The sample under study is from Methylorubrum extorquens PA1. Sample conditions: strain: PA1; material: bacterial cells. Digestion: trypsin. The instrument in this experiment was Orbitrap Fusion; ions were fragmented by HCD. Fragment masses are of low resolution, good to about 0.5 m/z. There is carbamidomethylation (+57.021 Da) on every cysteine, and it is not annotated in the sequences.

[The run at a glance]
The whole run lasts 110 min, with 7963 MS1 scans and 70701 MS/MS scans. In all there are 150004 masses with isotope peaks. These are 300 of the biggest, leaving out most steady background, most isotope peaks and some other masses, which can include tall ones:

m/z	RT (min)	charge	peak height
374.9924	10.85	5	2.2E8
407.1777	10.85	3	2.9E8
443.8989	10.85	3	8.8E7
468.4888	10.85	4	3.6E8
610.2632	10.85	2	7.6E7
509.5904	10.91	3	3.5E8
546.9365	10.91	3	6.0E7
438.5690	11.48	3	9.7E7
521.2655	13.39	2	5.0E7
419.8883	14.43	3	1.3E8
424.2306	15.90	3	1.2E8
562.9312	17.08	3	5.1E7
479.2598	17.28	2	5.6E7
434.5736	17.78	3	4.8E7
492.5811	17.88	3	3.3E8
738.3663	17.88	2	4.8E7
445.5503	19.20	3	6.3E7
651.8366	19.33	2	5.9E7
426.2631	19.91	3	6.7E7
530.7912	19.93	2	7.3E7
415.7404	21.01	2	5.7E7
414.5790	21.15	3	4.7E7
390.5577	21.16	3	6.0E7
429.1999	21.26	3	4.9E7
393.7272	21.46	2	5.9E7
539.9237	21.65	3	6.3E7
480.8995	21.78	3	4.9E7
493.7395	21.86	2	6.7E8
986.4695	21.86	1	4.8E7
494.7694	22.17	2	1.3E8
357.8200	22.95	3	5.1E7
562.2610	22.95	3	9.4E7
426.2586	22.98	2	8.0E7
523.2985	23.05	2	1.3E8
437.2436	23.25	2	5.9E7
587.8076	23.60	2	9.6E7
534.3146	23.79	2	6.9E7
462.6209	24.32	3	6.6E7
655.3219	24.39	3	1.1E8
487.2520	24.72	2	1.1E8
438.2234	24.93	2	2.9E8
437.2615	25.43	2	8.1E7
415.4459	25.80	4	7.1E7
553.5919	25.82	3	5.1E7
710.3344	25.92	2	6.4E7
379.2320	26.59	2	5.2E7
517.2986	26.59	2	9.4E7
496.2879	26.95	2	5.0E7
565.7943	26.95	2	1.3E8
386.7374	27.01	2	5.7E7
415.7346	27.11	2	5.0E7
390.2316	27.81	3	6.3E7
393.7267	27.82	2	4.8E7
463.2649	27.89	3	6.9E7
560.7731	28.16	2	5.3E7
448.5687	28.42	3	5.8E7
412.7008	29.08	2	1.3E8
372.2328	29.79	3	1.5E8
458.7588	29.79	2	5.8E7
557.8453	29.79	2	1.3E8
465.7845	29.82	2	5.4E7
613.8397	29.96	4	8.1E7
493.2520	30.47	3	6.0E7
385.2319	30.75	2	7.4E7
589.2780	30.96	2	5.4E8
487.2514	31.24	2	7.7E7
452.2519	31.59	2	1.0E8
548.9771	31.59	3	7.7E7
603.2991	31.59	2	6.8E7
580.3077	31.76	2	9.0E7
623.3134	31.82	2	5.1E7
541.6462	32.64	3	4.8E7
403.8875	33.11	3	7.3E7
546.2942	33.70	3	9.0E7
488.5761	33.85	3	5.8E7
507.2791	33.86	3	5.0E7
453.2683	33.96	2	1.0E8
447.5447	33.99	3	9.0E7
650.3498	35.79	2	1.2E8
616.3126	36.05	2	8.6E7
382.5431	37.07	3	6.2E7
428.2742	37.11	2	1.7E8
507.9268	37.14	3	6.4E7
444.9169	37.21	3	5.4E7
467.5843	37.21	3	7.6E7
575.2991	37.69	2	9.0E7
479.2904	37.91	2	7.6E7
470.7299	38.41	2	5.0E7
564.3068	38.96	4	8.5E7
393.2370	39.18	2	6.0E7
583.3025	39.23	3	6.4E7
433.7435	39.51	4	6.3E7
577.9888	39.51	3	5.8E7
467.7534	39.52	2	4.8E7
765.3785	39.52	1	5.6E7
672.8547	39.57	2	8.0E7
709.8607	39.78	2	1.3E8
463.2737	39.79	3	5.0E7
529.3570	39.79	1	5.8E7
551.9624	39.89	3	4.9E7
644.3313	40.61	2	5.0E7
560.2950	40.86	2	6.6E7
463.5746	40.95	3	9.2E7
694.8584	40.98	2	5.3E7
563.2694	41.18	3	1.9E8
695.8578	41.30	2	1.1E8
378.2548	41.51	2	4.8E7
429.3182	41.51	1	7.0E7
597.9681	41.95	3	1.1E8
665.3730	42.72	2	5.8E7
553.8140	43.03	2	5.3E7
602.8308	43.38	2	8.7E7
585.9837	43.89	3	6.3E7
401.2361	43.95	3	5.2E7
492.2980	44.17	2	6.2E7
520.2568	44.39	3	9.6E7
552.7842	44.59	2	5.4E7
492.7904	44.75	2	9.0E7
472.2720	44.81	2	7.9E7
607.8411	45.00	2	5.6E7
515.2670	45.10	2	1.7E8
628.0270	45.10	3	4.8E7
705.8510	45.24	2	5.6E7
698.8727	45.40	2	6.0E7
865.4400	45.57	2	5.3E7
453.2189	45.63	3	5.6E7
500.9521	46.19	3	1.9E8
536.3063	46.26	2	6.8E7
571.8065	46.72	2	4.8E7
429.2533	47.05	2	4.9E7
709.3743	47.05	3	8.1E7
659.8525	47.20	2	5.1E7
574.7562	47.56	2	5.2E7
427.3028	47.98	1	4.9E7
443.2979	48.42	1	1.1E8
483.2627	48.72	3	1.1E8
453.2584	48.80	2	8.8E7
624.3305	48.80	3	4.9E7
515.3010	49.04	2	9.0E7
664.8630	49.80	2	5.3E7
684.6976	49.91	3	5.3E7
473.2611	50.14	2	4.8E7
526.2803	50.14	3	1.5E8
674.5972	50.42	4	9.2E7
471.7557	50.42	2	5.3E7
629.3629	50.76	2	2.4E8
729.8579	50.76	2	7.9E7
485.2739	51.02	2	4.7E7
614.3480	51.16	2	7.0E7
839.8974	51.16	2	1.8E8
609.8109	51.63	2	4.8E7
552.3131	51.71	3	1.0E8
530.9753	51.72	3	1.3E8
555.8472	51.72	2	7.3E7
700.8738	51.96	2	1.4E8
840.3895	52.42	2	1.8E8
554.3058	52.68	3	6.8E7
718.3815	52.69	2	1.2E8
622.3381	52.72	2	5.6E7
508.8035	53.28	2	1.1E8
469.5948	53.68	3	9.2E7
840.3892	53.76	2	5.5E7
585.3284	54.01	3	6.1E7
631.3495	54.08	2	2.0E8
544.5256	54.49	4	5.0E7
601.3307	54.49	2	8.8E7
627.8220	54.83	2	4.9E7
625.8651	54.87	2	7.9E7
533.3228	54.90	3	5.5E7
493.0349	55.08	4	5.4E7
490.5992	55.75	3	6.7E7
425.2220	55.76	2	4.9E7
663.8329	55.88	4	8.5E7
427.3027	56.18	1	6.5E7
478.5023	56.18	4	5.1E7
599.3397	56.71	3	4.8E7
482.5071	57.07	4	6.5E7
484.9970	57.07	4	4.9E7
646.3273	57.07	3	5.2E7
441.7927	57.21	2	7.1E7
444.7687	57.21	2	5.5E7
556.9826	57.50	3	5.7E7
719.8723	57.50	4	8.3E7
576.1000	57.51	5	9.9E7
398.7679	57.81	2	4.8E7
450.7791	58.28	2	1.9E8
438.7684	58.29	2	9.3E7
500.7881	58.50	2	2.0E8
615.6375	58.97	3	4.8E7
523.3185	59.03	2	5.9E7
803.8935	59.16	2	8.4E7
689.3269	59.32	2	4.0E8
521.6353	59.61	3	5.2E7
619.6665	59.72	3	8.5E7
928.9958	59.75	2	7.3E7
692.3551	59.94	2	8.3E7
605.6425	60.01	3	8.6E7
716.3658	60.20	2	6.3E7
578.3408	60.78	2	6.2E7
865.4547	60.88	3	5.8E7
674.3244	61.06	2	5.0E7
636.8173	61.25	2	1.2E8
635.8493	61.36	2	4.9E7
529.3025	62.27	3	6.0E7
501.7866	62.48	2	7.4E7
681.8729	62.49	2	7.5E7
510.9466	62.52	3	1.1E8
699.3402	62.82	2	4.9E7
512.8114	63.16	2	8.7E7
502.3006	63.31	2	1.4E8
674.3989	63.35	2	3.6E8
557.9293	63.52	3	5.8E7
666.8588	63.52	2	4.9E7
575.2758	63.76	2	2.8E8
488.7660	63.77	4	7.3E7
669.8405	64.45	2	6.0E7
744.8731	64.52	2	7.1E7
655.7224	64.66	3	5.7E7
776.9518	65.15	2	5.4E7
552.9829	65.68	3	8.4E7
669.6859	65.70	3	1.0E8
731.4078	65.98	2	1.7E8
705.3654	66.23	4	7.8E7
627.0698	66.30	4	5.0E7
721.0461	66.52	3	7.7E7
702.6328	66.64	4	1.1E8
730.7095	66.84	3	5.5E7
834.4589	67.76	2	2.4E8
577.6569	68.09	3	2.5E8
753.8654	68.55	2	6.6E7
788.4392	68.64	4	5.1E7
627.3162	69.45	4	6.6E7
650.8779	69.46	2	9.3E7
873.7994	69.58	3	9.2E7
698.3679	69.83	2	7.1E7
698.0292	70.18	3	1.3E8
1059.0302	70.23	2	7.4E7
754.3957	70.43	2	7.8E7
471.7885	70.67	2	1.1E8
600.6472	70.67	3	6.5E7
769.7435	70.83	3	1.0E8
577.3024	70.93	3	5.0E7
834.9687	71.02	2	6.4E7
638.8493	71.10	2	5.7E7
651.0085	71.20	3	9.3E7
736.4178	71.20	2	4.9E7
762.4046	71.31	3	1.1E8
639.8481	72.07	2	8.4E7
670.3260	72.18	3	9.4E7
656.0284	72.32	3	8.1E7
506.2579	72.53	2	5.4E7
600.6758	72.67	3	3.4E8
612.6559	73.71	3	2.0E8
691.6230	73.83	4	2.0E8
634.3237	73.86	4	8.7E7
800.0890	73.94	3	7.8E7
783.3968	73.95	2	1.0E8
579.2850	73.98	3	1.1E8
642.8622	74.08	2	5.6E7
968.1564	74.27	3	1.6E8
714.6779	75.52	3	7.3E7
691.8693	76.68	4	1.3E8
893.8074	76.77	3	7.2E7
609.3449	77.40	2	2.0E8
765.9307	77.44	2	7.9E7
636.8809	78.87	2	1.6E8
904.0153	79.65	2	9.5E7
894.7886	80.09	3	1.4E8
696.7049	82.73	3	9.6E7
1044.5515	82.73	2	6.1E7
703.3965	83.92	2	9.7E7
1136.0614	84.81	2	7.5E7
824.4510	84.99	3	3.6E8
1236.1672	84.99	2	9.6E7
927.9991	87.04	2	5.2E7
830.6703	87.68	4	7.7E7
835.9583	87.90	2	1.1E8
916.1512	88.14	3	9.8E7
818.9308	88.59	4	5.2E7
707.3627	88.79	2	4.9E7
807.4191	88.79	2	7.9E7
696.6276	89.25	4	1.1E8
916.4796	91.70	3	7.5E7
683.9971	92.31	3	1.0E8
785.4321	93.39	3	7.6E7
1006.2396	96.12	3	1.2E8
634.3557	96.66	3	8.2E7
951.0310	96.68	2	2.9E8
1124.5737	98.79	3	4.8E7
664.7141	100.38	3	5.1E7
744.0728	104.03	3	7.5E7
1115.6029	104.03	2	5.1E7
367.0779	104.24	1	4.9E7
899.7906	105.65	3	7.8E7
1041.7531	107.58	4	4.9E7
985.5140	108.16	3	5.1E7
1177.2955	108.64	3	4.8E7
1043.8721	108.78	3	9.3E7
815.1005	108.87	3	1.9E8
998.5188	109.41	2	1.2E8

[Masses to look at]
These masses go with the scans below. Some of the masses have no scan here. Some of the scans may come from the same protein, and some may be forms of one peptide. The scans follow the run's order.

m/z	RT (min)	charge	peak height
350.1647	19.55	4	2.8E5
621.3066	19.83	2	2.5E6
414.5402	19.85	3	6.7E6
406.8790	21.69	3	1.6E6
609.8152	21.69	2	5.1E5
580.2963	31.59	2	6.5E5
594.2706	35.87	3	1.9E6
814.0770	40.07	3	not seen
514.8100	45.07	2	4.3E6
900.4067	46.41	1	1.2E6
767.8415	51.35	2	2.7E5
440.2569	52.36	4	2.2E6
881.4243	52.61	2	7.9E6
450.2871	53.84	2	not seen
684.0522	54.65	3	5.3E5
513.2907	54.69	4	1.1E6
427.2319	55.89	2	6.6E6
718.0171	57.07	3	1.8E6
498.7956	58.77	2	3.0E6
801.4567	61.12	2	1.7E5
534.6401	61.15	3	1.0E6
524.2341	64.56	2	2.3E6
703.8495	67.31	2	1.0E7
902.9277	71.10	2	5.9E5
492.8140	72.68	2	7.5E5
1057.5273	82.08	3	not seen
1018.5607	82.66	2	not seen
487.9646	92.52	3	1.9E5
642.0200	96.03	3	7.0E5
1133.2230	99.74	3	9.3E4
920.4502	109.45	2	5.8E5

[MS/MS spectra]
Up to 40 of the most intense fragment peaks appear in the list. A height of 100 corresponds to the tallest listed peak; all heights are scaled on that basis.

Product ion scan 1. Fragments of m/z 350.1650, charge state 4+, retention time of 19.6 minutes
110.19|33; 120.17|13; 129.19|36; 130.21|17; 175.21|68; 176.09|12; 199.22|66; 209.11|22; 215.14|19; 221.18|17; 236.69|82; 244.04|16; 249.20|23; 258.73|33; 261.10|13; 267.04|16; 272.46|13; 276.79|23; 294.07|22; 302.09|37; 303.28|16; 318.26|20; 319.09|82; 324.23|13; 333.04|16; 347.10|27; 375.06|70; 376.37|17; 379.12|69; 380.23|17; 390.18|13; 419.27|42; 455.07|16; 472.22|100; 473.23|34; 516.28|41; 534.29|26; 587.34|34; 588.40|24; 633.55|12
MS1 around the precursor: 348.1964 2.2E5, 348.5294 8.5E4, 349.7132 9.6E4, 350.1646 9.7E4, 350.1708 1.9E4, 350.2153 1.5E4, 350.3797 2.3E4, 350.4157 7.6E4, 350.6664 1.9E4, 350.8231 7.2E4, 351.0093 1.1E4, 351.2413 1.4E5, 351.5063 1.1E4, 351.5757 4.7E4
Candidate: MEHGNEIAHGFR (secure, 99%)
Peak assignments: 110.19 [H immonium], 120.17 [F immonium], 175.21 [y1+], 258.73 [y4++], 261.10 [b2+], 379.12 [y3+], 380.23 [y3+ isotope], 455.07 [b4+], 472.22 [y8++], 516.28 [y4+], 587.34 [y5+]

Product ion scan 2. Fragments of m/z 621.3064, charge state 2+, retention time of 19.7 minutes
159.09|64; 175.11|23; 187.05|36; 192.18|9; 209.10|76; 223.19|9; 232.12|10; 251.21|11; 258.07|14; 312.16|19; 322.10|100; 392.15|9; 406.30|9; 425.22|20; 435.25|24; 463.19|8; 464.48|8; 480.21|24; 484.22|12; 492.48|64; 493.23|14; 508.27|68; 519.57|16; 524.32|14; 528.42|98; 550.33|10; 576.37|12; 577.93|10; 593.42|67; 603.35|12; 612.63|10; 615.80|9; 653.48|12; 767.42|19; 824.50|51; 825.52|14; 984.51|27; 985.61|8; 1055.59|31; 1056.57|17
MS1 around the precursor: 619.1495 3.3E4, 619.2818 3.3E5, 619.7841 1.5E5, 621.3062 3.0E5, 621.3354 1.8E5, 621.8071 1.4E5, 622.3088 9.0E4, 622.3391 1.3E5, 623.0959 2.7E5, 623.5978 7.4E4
Candidate: SVACGNEVLHR (secure, 99%)
Peak assignments: 159.09 [a2+], 175.11 [y1+], 187.05 [b2+], 258.07 [b3+], 312.16 [y2+], 425.22 [y3+], 524.32 [y4+], 528.42 [y9++], 577.93 [y10++], 612.63 [prec-H2O++], 653.48 [y5+], 767.42 [y6+], 824.50 [y7+], 825.52 [y7+ isotope], 984.51 [y8+], 985.61 [y8+ isotope], 1055.59 [y9+], 1056.57 [y9+ isotope]

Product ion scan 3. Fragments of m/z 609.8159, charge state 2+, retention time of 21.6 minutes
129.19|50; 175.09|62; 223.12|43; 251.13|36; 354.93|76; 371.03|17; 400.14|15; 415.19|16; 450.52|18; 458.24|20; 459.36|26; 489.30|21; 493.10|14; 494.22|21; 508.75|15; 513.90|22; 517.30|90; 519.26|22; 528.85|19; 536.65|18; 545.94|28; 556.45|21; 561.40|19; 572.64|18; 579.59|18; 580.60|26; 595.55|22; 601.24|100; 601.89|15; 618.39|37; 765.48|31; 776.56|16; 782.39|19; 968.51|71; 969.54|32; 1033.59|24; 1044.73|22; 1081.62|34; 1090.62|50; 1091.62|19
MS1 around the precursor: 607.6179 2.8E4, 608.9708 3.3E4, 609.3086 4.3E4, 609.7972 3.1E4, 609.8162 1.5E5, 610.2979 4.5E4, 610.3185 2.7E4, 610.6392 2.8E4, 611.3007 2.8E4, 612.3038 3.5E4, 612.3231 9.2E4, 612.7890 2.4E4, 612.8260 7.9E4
Candidate: KGPGNFVSAADR (secure, 99%)
Peak assignments: 175.09 [y1+], 415.19 [y4-NH3+], 517.30 [y10++], 519.26 [y5+], 545.94 [y11++], 618.39 [y6+], 765.48 [y7+], 1033.59 [y10+], 1044.73 [b11+], 1090.62 [y11+], 1091.62 [y11+ isotope]

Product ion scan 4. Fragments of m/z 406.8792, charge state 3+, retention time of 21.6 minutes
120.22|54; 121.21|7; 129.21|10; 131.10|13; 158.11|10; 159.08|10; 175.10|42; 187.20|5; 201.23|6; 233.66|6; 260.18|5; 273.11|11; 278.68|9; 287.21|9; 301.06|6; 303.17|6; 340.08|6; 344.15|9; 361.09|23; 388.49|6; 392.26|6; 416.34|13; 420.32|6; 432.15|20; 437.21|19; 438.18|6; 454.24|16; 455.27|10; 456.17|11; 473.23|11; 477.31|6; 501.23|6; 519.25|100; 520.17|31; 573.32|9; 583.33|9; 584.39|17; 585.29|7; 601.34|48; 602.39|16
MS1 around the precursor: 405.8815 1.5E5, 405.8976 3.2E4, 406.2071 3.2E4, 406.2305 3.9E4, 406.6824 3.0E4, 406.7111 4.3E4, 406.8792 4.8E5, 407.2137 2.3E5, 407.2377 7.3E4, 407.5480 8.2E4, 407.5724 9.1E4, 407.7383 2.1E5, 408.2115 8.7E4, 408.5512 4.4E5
Candidate: KGPGNFVSAADR (secure, 99%)
Peak assignments: 120.22 [F immonium], 158.11 [a2+ or y1-NH3+], 175.10 [y1+], 260.18 [y5++], 273.11 [y2-NH3+], 340.08 [b4+], 344.15 [y3-NH3+], 361.09 [y3+], 432.15 [y4+], 437.21 [b5-NH3+], 438.18 [b5-NH3+ isotope], 454.24 [b5+], 501.23 [y5-H2O+], 519.25 [y5+], 520.17 [y5+ isotope], 583.33 [b6-H2O+], 601.34 [b6+], 602.39 [b6+ isotope]

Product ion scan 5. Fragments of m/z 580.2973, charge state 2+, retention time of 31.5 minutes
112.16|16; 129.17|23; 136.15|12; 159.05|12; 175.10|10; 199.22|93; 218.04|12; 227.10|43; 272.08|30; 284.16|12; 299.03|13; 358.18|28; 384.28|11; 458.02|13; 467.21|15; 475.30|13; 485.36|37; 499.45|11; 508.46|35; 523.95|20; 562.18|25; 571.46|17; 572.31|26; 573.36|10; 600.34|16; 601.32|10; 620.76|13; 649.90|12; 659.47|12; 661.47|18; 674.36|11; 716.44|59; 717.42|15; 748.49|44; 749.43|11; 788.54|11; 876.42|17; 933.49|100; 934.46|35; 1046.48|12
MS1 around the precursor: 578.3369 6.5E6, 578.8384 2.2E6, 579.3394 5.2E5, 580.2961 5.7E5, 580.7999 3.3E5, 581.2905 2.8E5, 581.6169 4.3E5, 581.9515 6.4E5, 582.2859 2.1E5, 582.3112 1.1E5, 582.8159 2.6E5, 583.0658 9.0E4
Candidate: ILGCGSSGGVPR (secure, 99%)
Peak assignments: 175.10 [y1+], 199.22 [a2+], 227.10 [b2+], 272.08 [y2+], 284.16 [b3+], 467.21 [y5-H2O+ or y10++], 485.36 [y5+], 523.95 [y11++], 571.46 [prec-H2O++], 572.31 [y6+], 573.36 [y6+ isotope], 659.47 [y7+], 716.44 [y8+], 717.42 [y8+ isotope], 876.42 [y9+], 933.49 [y10+], 934.46 [y10+ isotope], 1046.48 [y11+]

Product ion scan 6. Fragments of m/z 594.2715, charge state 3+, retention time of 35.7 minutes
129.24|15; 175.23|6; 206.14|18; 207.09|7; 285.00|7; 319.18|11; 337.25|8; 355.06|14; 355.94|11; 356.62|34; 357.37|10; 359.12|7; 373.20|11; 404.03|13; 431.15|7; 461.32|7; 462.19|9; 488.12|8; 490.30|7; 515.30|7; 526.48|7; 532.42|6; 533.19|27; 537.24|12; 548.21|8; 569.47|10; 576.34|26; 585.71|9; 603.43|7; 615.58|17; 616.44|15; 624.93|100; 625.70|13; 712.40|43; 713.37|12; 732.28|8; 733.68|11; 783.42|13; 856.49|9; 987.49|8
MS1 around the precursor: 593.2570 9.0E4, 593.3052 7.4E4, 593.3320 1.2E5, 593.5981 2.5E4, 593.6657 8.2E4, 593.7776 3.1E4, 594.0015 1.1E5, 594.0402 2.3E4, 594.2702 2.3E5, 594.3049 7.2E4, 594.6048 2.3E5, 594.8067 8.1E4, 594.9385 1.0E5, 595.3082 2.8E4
Candidate: unknown

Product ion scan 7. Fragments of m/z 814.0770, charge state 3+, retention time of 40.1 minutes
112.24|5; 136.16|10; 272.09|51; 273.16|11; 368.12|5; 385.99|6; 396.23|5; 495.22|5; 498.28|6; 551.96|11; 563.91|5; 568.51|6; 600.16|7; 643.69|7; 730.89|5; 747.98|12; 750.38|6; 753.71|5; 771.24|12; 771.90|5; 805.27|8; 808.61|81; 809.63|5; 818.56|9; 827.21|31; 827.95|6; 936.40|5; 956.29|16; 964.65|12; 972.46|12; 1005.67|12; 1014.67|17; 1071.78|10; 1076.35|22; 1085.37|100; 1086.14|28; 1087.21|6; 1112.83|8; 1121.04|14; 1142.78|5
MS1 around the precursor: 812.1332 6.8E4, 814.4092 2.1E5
Candidate: EAGGVVCDLQGRPAVYNRPEPR (probable, 90%)
Peak assignments: 136.16 [Y immonium], 272.09 [y2+], 396.23 [b5-H2O+], 495.22 [b6-H2O+], 498.28 [y4+], 600.16 [y10++], 750.38 [y6-H2O+], 771.24 [y21+++], 827.21 [y14++], 827.95 [b16-H2O++], 964.65 [y16++], 972.46 [b18++], 1085.37 [b20++], 1121.04 [y20++]

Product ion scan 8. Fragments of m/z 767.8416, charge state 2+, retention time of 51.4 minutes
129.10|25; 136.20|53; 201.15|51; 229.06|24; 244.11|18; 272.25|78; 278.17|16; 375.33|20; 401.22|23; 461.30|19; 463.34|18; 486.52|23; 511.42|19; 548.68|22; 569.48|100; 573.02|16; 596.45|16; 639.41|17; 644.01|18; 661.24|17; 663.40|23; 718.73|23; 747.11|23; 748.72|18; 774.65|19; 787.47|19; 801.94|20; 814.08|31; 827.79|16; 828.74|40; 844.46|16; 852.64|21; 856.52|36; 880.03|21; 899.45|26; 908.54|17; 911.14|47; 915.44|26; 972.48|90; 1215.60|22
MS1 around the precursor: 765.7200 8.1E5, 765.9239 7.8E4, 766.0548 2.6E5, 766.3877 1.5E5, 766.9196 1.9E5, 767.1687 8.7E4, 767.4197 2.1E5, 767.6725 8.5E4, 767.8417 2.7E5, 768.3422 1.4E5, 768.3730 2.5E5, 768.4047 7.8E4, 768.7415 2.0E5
Candidate: VGYGWGACDPAEPR (secure, 99%)
Peak assignments: 129.10 [a2+], 136.20 [Y immonium], 272.25 [y2+], 401.22 [y3+], 569.48 [y5+], 663.40 [a7+], 844.46 [y7+], 915.44 [y8+], 972.48 [y9+], 1215.60 [y11+]

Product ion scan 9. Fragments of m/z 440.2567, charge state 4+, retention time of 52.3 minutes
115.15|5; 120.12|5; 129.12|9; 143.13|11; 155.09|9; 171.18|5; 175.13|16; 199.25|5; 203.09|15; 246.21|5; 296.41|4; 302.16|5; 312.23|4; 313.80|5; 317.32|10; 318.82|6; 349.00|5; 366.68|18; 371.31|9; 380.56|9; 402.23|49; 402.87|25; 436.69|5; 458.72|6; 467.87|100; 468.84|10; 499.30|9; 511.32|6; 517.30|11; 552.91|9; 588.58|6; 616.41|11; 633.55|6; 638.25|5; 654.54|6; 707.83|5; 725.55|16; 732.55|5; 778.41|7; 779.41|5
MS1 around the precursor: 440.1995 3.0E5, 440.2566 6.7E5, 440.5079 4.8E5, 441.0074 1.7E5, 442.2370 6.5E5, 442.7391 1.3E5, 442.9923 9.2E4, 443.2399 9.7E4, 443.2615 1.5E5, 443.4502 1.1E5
Candidate: LLKEVAAVMAVSGGTRR (secure, 99%)
Peak assignments: 175.13 [y1+], 199.25 [a2+], 317.32 [y6++], 366.68 [y7++], 402.23 [y8++], 467.87 [y9++], 517.30 [y10++], 552.91 [y11++], 588.58 [y12++], 616.41 [y6-NH3+], 633.55 [y6+], 638.25 [y13++], 654.54 [b6+], 725.55 [b7+], 732.55 [y7+]

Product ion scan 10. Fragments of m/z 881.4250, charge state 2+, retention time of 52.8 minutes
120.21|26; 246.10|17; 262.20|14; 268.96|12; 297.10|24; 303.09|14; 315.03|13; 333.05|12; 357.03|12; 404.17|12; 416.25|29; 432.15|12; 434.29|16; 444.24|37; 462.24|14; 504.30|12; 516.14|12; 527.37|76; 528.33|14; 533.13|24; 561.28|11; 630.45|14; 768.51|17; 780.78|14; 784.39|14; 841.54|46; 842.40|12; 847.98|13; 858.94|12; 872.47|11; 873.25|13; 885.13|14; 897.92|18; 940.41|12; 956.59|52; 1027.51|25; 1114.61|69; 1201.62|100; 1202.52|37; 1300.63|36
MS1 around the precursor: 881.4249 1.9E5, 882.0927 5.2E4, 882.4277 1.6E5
Candidate: EAGGFVSSADGGAEPLAAR (secure, 99%)
Peak assignments: 120.21 [F immonium], 246.10 [y2+], 297.10 [b4-H2O+], 315.03 [b4+], 434.29 [a5+], 444.24 [b5-H2O+], 462.24 [b5+], 527.37 [y5+], 528.33 [y5+ isotope], 561.28 [b6+], 630.45 [b7-H2O+], 784.39 [y8+], 841.54 [y9+], 842.40 [y9+ isotope], 872.47 [prec-H2O++], 956.59 [y10+], 1027.51 [y11+], 1114.61 [y12+], 1201.62 [y13+], 1202.52 [y13+ isotope], 1300.63 [y14+]

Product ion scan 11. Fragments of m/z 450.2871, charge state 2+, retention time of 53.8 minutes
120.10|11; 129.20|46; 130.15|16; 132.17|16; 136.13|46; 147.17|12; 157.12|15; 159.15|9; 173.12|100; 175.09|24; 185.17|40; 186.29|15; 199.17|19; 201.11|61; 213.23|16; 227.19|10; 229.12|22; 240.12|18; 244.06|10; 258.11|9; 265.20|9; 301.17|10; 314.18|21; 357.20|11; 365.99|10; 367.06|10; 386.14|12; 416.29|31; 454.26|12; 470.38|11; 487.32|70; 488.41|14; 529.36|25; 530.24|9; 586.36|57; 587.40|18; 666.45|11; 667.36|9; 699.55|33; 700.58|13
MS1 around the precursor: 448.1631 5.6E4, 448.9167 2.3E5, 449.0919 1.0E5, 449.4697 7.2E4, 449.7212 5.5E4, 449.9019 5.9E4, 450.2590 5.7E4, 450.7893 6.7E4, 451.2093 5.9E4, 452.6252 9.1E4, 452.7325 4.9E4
Candidate: SLLVAGLAR (probable, 90%)
Peak assignments: 157.12 [y1-H2O+], 173.12 [a2+], 175.09 [y1+], 201.11 [b2+], 229.12 [y2-NH3+], 314.18 [b3+], 416.29 [y4+], 487.32 [y5+], 488.41 [y5+ isotope], 586.36 [y6+], 587.40 [y6+ isotope], 699.55 [y7+], 700.58 [y7+ isotope]

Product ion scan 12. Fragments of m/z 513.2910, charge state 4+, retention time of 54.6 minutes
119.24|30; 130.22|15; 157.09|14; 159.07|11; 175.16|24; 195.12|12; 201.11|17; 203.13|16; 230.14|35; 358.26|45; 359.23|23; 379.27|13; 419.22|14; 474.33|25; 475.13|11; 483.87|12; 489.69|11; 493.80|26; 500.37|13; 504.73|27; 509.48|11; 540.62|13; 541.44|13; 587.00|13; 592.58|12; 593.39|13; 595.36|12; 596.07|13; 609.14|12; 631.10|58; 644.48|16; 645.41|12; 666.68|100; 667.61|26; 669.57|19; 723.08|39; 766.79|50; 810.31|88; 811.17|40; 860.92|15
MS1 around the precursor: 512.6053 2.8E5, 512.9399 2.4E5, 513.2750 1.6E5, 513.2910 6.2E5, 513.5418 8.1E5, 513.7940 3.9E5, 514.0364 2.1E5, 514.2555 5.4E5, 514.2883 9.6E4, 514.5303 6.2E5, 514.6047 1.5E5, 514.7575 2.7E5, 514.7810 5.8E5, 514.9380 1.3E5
Candidate: TQTTSSLAALRPVLHDAIR (secure, 99%)
Peak assignments: 157.09 [y1-H2O+], 175.16 [y1+], 230.14 [b2+], 474.33 [y4+], 540.62 [y15+++], 593.39 [y5-H2O+], 595.36 [y10++], 631.10 [y11++], 666.68 [y12++], 723.08 [y13++], 766.79 [y14++], 810.31 [y15++], 860.92 [y16++]

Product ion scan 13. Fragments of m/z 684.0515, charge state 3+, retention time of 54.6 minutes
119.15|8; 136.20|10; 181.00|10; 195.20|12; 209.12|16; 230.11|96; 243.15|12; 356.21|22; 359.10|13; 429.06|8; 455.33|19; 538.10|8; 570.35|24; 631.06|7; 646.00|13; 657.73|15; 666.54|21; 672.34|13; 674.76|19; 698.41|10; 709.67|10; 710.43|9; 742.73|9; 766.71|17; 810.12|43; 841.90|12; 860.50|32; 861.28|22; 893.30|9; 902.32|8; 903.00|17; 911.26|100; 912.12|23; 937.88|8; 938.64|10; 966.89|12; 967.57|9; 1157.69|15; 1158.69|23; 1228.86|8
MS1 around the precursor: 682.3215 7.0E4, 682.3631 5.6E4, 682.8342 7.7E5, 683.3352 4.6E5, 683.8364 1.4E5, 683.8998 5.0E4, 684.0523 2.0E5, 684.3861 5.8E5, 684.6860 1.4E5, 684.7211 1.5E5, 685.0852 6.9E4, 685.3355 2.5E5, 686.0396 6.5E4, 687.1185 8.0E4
Same neutral mass as scan 12, at another charge and at about the same time. The peaks in common include scan 12's b2+, y11++, y12++, y14++, y15++ and y16++.
Candidate: TQTTSSLAALRPVLHDAIR (secure, 98%)
Peak assignments: 230.11 [b2+], 359.10 [y3+], 631.06 [y11++], 666.54 [y12++], 766.71 [y14++], 810.12 [y15++], 860.50 [y16++], 911.26 [y17++], 938.64 [b18++]

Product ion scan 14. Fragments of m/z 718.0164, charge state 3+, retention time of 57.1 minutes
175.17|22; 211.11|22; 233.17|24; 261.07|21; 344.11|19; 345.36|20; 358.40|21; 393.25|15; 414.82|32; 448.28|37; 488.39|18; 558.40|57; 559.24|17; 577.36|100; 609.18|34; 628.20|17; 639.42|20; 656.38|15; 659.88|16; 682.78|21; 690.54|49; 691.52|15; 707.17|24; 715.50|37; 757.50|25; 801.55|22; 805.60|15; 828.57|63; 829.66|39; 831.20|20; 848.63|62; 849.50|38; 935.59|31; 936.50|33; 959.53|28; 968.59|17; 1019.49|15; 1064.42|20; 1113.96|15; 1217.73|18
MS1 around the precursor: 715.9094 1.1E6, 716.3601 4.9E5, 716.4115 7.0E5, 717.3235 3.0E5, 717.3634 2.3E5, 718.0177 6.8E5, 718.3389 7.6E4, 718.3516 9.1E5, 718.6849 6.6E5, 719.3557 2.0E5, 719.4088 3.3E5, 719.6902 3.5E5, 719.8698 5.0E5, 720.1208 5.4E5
Candidate: ARPGYGLIMEESGTIEGTDR (secure, 99%)
Peak assignments: 175.17 [y1+], 211.11 [b2-NH3+], 358.40 [b7++], 414.82 [b8++], 448.28 [y4+], 577.36 [y5+], 609.18 [b11++], 690.54 [y6+], 691.52 [y6+ isotope], 715.50 [b7+], 828.57 [b8+], 829.66 [b8+ isotope], 848.63 [y8+], 849.50 [y8+ isotope], 935.59 [y9+], 959.53 [b9+], 1217.73 [b11+]

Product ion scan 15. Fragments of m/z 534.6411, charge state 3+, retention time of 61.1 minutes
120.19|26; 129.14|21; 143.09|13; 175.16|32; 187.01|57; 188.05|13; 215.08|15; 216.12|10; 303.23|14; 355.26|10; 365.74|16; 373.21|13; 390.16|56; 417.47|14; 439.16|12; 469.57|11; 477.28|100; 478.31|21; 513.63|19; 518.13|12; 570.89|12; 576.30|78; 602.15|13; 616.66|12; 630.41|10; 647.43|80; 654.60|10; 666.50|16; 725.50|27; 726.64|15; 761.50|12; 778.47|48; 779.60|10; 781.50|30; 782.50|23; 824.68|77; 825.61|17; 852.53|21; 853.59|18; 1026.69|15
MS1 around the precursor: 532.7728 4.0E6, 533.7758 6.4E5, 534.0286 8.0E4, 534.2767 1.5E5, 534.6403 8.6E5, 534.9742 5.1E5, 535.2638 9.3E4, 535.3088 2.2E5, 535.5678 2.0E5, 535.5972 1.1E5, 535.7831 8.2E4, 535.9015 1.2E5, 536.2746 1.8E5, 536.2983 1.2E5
Against scan 9, this peptide measures about 156.10 Da lighter. Recurring here: scan 9's b6+, b7+ and y1+. Moved by the same mass, divided by the ion's charge: scan 9's y6+ to 477.28 (y5+ here), y7+ to 576.30 (y6+ here), y10++ to 439.16 (y9++ here).
Candidate: LLKEVAAVMAVSGGTR (secure, 99%)
Peak assignments: 175.16 [y1+], 355.26 [b3+], 373.21 [y4-NH3+], 390.16 [y4+], 439.16 [y9++], 477.28 [y5+], 576.30 [y6+], 630.41 [y7-NH3+], 647.43 [y7+], 654.60 [b6+], 725.50 [b7+], 726.64 [b7+ isotope], 778.47 [y8+], 779.60 [y8+ isotope], 824.68 [b8+], 825.61 [b8+ isotope], 1026.69 [b10+]

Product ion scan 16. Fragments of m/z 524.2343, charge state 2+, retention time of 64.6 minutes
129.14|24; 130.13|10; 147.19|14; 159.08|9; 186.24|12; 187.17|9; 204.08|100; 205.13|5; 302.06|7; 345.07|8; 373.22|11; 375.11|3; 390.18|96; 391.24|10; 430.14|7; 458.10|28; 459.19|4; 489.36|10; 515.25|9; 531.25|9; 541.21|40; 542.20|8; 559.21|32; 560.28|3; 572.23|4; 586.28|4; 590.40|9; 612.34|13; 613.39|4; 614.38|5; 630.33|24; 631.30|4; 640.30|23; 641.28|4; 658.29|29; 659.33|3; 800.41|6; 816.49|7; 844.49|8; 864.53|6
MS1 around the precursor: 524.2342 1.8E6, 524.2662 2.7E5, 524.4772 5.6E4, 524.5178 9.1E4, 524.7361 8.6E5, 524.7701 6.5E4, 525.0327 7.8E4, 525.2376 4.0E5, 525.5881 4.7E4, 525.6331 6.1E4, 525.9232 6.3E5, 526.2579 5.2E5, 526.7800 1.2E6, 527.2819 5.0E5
Candidate: not identified

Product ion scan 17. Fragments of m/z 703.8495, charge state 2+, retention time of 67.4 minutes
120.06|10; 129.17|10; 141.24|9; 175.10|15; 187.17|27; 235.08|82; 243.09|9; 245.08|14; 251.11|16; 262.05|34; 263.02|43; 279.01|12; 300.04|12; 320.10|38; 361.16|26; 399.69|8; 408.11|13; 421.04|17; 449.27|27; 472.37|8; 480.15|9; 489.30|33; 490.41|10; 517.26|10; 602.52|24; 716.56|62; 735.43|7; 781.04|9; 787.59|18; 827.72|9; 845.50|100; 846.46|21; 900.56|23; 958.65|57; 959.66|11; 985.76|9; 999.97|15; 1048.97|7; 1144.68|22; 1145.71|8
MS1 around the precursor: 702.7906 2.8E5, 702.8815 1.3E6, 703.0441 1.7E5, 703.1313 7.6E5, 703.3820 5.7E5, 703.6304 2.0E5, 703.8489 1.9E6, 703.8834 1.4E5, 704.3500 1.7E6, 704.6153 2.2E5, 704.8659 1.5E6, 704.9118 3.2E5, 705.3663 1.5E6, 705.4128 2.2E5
Candidate: DFGEIENLQVSR (secure, 99%)
Peak assignments: 120.06 [F immonium], 175.10 [y1+], 235.08 [a2+], 245.08 [b2-H2O+ or y2-NH3+], 262.05 [y2+], 263.02 [b2+], 320.10 [b3+], 361.16 [y3+], 449.27 [b4+], 472.37 [y4-NH3+], 480.15 [y8++], 489.30 [y4+], 490.41 [y4+ isotope], 602.52 [y5+], 716.56 [y6+], 845.50 [y7+], 846.46 [y7+ isotope], 900.56 [b8-H2O+], 958.65 [y8+], 959.66 [y8+ isotope], 1144.68 [y10+]

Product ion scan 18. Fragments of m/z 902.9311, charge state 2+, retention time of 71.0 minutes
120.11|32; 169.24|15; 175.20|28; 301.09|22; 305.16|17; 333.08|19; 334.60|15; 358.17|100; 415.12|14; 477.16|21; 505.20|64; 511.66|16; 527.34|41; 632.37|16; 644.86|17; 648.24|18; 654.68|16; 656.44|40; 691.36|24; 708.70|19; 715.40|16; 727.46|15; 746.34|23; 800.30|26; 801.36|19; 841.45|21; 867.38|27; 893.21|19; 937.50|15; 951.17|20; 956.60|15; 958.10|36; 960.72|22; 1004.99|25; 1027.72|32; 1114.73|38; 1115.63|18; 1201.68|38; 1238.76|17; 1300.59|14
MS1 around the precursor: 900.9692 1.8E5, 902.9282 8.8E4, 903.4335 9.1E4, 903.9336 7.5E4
Against scan 10, the neutral mass is about 43.01 Da heavier. Recurring here: scan 10's y5+, y9+, y10+, y11+, y12+, y13+ and y14+. Shifted by that mass: scan 10's b4+ to 358.17, b5+ to 505.20.
Candidate: [Carbamyl]-EAGGFVSSADGGAEPLAAR (probable, 90%)
Peak assignments: 120.11 [F immonium], 175.20 [y1+], 301.09 [b3+], 358.17 [b4+], 477.16 [a5+], 505.20 [b5+], 527.34 [y5+], 656.44 [y6+], 691.36 [b7+], 715.40 [y15-H2O++], 727.46 [y7+], 841.45 [y9+], 956.60 [y10+], 1027.72 [y11+], 1114.73 [y12+], 1115.63 [y12+ isotope], 1201.68 [y13+], 1300.59 [y14+]

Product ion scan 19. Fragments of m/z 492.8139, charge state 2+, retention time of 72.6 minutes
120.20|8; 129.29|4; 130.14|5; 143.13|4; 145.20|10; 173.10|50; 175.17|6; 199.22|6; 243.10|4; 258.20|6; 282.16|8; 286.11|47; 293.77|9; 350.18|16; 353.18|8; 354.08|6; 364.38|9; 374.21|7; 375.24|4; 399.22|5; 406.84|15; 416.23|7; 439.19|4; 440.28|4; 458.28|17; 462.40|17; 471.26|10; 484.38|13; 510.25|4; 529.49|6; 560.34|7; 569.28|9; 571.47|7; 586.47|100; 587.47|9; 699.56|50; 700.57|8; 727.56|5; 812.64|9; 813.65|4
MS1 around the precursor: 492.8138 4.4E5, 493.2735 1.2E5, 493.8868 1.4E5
Candidate: [Carbamyl]-ELIGLLRK (probable, 90%)
Peak assignments: 130.14 [y1-NH3+], 145.20 [a1+], 173.10 [b1+], 258.20 [a2+], 286.11 [b2+], 293.77 [y5++], 350.18 [y6++], 399.22 [b3+], 406.84 [y7++], 416.23 [y3+], 529.49 [y4+], 569.28 [b5+], 586.47 [y5+], 587.47 [y5+ isotope], 699.56 [y6+], 700.57 [y6+ isotope], 812.64 [y7+], 813.65 [y7+ isotope]

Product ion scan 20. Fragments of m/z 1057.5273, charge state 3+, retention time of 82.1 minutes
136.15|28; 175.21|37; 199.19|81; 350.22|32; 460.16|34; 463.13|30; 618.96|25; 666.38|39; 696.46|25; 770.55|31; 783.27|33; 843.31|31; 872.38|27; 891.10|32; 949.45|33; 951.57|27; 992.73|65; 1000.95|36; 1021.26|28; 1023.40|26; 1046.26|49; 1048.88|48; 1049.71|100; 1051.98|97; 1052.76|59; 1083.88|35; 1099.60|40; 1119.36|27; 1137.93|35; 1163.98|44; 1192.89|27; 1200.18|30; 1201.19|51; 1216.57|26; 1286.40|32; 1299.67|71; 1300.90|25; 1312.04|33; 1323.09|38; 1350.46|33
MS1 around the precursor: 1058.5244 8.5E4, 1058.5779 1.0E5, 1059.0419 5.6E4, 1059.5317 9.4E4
Candidate: LSLAGFAACRALSTGFNDQPTKASRPYDR (outside chance, 15%); else QGDGN[Deamidated]GGGGATTVLVDTSPDLREQLIDAGVTR (outside chance, 10%)
Peak assignments, assuming the first: 136.15 [Y immonium], 175.21 [y1+], 992.73 [y8+], 1051.98 [prec-H2O+++]

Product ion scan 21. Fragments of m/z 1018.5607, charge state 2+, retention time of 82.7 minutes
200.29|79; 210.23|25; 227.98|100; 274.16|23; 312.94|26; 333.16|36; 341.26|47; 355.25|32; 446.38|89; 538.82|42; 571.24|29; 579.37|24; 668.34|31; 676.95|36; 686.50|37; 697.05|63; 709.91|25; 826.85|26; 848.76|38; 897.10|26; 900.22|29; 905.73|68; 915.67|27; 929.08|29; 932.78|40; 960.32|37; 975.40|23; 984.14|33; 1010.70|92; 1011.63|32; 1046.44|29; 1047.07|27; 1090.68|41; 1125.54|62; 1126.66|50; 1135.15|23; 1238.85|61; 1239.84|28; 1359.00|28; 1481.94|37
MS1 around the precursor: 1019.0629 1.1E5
Candidate: unknown

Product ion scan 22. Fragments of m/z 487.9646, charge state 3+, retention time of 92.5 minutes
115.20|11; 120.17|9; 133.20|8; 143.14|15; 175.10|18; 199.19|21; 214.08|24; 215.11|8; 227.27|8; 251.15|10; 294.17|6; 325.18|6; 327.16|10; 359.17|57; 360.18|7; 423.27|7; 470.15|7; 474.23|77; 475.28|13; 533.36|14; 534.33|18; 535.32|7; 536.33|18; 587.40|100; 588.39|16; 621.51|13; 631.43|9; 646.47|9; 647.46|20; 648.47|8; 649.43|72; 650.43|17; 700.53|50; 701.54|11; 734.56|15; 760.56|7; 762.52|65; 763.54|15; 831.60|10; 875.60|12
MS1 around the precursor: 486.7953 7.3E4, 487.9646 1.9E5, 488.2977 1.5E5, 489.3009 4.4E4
Candidate: LHGLDLLIIDALR (secure, 99%)
Peak assignments: 175.10 [y1+], 251.15 [b2+], 294.17 [y5++], 325.18 [b6++], 359.17 [y3+], 360.18 [y3+ isotope], 474.23 [y4+], 475.28 [y4+ isotope], 536.33 [b5+], 587.40 [y5+], 588.39 [y5+ isotope], 631.43 [b6-H2O+], 649.43 [b6+], 650.43 [b6+ isotope], 700.53 [y6+], 701.54 [y6+ isotope], 762.52 [b7+], 763.54 [b7+ isotope], 875.60 [b8+]

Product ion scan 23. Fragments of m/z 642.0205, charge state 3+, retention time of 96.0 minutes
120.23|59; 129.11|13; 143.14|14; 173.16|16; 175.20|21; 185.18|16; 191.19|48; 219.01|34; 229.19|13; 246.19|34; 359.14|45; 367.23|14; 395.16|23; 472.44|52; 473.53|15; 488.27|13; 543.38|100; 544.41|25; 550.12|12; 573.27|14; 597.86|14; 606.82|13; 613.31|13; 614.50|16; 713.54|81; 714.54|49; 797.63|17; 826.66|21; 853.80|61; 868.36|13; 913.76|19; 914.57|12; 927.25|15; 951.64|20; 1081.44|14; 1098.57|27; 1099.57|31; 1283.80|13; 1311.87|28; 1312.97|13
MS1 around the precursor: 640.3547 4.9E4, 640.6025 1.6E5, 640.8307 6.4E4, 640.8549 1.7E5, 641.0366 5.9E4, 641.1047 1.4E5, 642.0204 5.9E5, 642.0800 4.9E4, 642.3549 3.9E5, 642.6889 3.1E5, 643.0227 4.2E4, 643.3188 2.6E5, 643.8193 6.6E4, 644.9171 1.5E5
Candidate: AFLSGHPDWSIAVALLAR (secure, 99%)
Peak assignments: 120.23 [F immonium], 175.20 [y1+], 191.19 [a2+], 229.19 [y2-NH3+], 246.19 [y2+], 359.14 [y3+], 472.44 [y4+], 473.53 [y4+ isotope], 543.38 [y5+], 544.41 [y5+ isotope], 550.12 [b10++ or y10++], 613.31 [b6+], 713.54 [y7+], 714.54 [y7+ isotope], 826.66 [y8+], 853.80 [y16++], 913.76 [y9+], 914.57 [y9+ isotope], 927.25 [y17++], 1098.57 [b10+], 1099.57 [y10+], 1311.87 [y12+], 1312.97 [y12+ isotope]

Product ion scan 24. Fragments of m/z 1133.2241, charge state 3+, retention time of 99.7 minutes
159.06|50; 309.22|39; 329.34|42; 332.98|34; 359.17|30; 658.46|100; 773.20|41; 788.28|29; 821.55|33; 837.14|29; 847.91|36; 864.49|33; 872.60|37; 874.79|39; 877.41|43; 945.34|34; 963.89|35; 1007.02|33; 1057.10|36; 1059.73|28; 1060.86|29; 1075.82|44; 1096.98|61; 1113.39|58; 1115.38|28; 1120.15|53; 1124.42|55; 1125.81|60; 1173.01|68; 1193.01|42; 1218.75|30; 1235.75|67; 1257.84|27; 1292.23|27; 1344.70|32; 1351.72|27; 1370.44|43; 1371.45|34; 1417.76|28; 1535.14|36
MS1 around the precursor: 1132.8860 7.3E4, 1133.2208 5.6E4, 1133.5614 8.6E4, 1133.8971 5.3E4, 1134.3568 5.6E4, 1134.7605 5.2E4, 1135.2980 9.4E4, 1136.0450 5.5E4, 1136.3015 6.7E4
Candidate: AAWLSEETSDDPVRLGHDFVWIVDPIDGTR selected as M+1 (probable, 90%)
Peak assignments: 159.06 [W immonium], 329.34 [b3+], 658.46 [y6+ or b6+], 773.20 [y7+], 872.60 [y8+], 1096.98 [y19++], 1113.39 [b20++], 1370.44 [y24++ or b24++], 1417.76 [y12+], 1535.14 [y27++]

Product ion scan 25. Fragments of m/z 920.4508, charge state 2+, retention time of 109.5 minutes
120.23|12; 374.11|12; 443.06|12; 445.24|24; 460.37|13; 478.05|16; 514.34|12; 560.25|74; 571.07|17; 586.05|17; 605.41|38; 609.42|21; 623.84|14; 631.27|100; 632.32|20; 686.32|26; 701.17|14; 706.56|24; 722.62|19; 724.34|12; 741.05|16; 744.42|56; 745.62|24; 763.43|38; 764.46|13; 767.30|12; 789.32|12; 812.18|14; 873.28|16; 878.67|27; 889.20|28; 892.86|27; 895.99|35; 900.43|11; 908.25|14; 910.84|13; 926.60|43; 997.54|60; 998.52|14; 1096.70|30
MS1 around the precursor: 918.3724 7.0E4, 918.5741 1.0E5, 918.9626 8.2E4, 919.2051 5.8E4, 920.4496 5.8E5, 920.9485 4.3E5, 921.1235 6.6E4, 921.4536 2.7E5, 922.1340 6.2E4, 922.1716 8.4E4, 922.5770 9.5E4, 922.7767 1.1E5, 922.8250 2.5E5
Candidate: [Gln->pyro-Glu]-QDFADALVAYGTPYLGR (secure, 99%)
Peak assignments: 120.23 [F immonium], 374.11 [b3+], 445.24 [b4+], 560.25 [b5+], 605.41 [y5+], 631.27 [b6+], 632.32 [b6+ isotope], 706.56 [y6+], 744.42 [b7+], 745.62 [b7+ isotope], 763.43 [y7+], 764.46 [y7+ isotope], 926.60 [y8+], 997.54 [y9+], 998.52 [y9+ isotope], 1096.70 [y10+]

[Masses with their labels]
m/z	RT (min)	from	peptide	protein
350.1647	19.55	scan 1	MEHGNEIAHGFR	Beta-lactamase-like protein (B7KP80)
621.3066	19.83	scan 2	SVACGNEVLHR	Inositol-1-monophosphatase (A0A1S1P2W4)
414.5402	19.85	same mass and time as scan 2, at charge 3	SVACGNEVLHR	Inositol-1-monophosphatase (A0A1S1P2W4)
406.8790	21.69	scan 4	KGPGNFVSAADR	Inositol-1-monophosphatase (A0A1S1P2W4)
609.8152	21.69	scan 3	KGPGNFVSAADR	Inositol-1-monophosphatase (A0A1S1P2W4)
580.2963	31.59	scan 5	ILGCGSSGGVPR	Beta-lactamase-like protein (B7KP80)
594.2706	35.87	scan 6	not assigned	-
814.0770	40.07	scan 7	EAGGVVCDLQGRPAVYNRPEPR	Putative inositol monophosphatase family protein (A0A2N9AX37)
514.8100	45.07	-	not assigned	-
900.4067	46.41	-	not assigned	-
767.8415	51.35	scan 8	VGYGWGACDPAEPR	Beta-lactamase-like protein (B7KP80)
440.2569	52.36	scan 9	LLKEVAAVMAVSGGTRR	Inositol-1-monophosphatase (A0A1S1P2W4)
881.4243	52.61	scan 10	EAGGFVSSADGGAEPLAAR	Inositol-1-monophosphatase (A0A1S1P2W4)
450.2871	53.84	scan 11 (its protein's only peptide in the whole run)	SLLVAGLAR	cobQ (rests on one peptide)
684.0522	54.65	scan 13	TQTTSSLAALRPVLHDAIR	Putative inositol monophosphatase family protein (A0A2N9AX37)
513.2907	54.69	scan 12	TQTTSSLAALRPVLHDAIR	Putative inositol monophosphatase family protein (A0A2N9AX37)
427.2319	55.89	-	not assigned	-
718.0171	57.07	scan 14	ARPGYGLIMEESGTIEGTDR	Inositol-1-monophosphatase (A0A1S1P2W4)
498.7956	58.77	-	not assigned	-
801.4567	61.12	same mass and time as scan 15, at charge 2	LLKEVAAVMAVSGGTR	Inositol-1-monophosphatase (A0A1S1P2W4)
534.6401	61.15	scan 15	LLKEVAAVMAVSGGTR	Inositol-1-monophosphatase (A0A1S1P2W4)
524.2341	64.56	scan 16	not assigned	-
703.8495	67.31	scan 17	DFGEIENLQVSR	Inositol-1-monophosphatase (A0A1S1P2W4)
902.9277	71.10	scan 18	[Carbamyl]-EAGGFVSSADGGAEPLAAR	Inositol-1-monophosphatase (A0A1S1P2W4)
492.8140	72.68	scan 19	[Carbamyl]-ELIGLLRK	Inositol-1-monophosphatase (A0A1S1P2W4)
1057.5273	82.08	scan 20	LSLAGFAACRALSTGFNDQPTKASRPYDR (only a guess)	-
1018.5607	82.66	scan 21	not assigned	-
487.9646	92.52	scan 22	LHGLDLLIIDALR	Beta-lactamase-like protein (B7KP80)
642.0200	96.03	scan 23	AFLSGHPDWSIAVALLAR	Putative inositol monophosphatase family protein (A0A2N9AX37)
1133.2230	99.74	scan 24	AAWLSEETSDDPVRLGHDFVWIVDPIDGTR selected as M+1	Putative inositol monophosphatase family protein (A0A2N9AX37)
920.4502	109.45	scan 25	[Gln->pyro-Glu]-QDFADALVAYGTPYLGR	Inositol-1-monophosphatase (A0A1S1P2W4)

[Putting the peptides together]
- Scans 1, 5, 8 and 22: 4 peptides of Beta-lactamase-like protein (Mchl_4556, B7KP80, Methylorubrum extorquens). These scans cover residues 8-33, 168-179 and 200-212 of its 272 residues.
- Scans 2, 3, 4, 9, 10, 14, 15, 17, 18, 19 and 25: 9 peptides of Inositol-1-monophosphatase (BK022_18435, A0A1S1P2W4, Methylorubrum extorquens). These scans cover residues 24-47, 60-79, 148-164, 170-186 and 224-261 of its 264 residues.
- Scans 7, 12, 13, 23 and 24: 4 peptides of Putative inositol monophosphatase family protein (TK0001_5316, A0A2N9AX37, Methylorubrum extorquens). These scans cover residues 22-40, 91-138 and 250-271 of its 292 residues.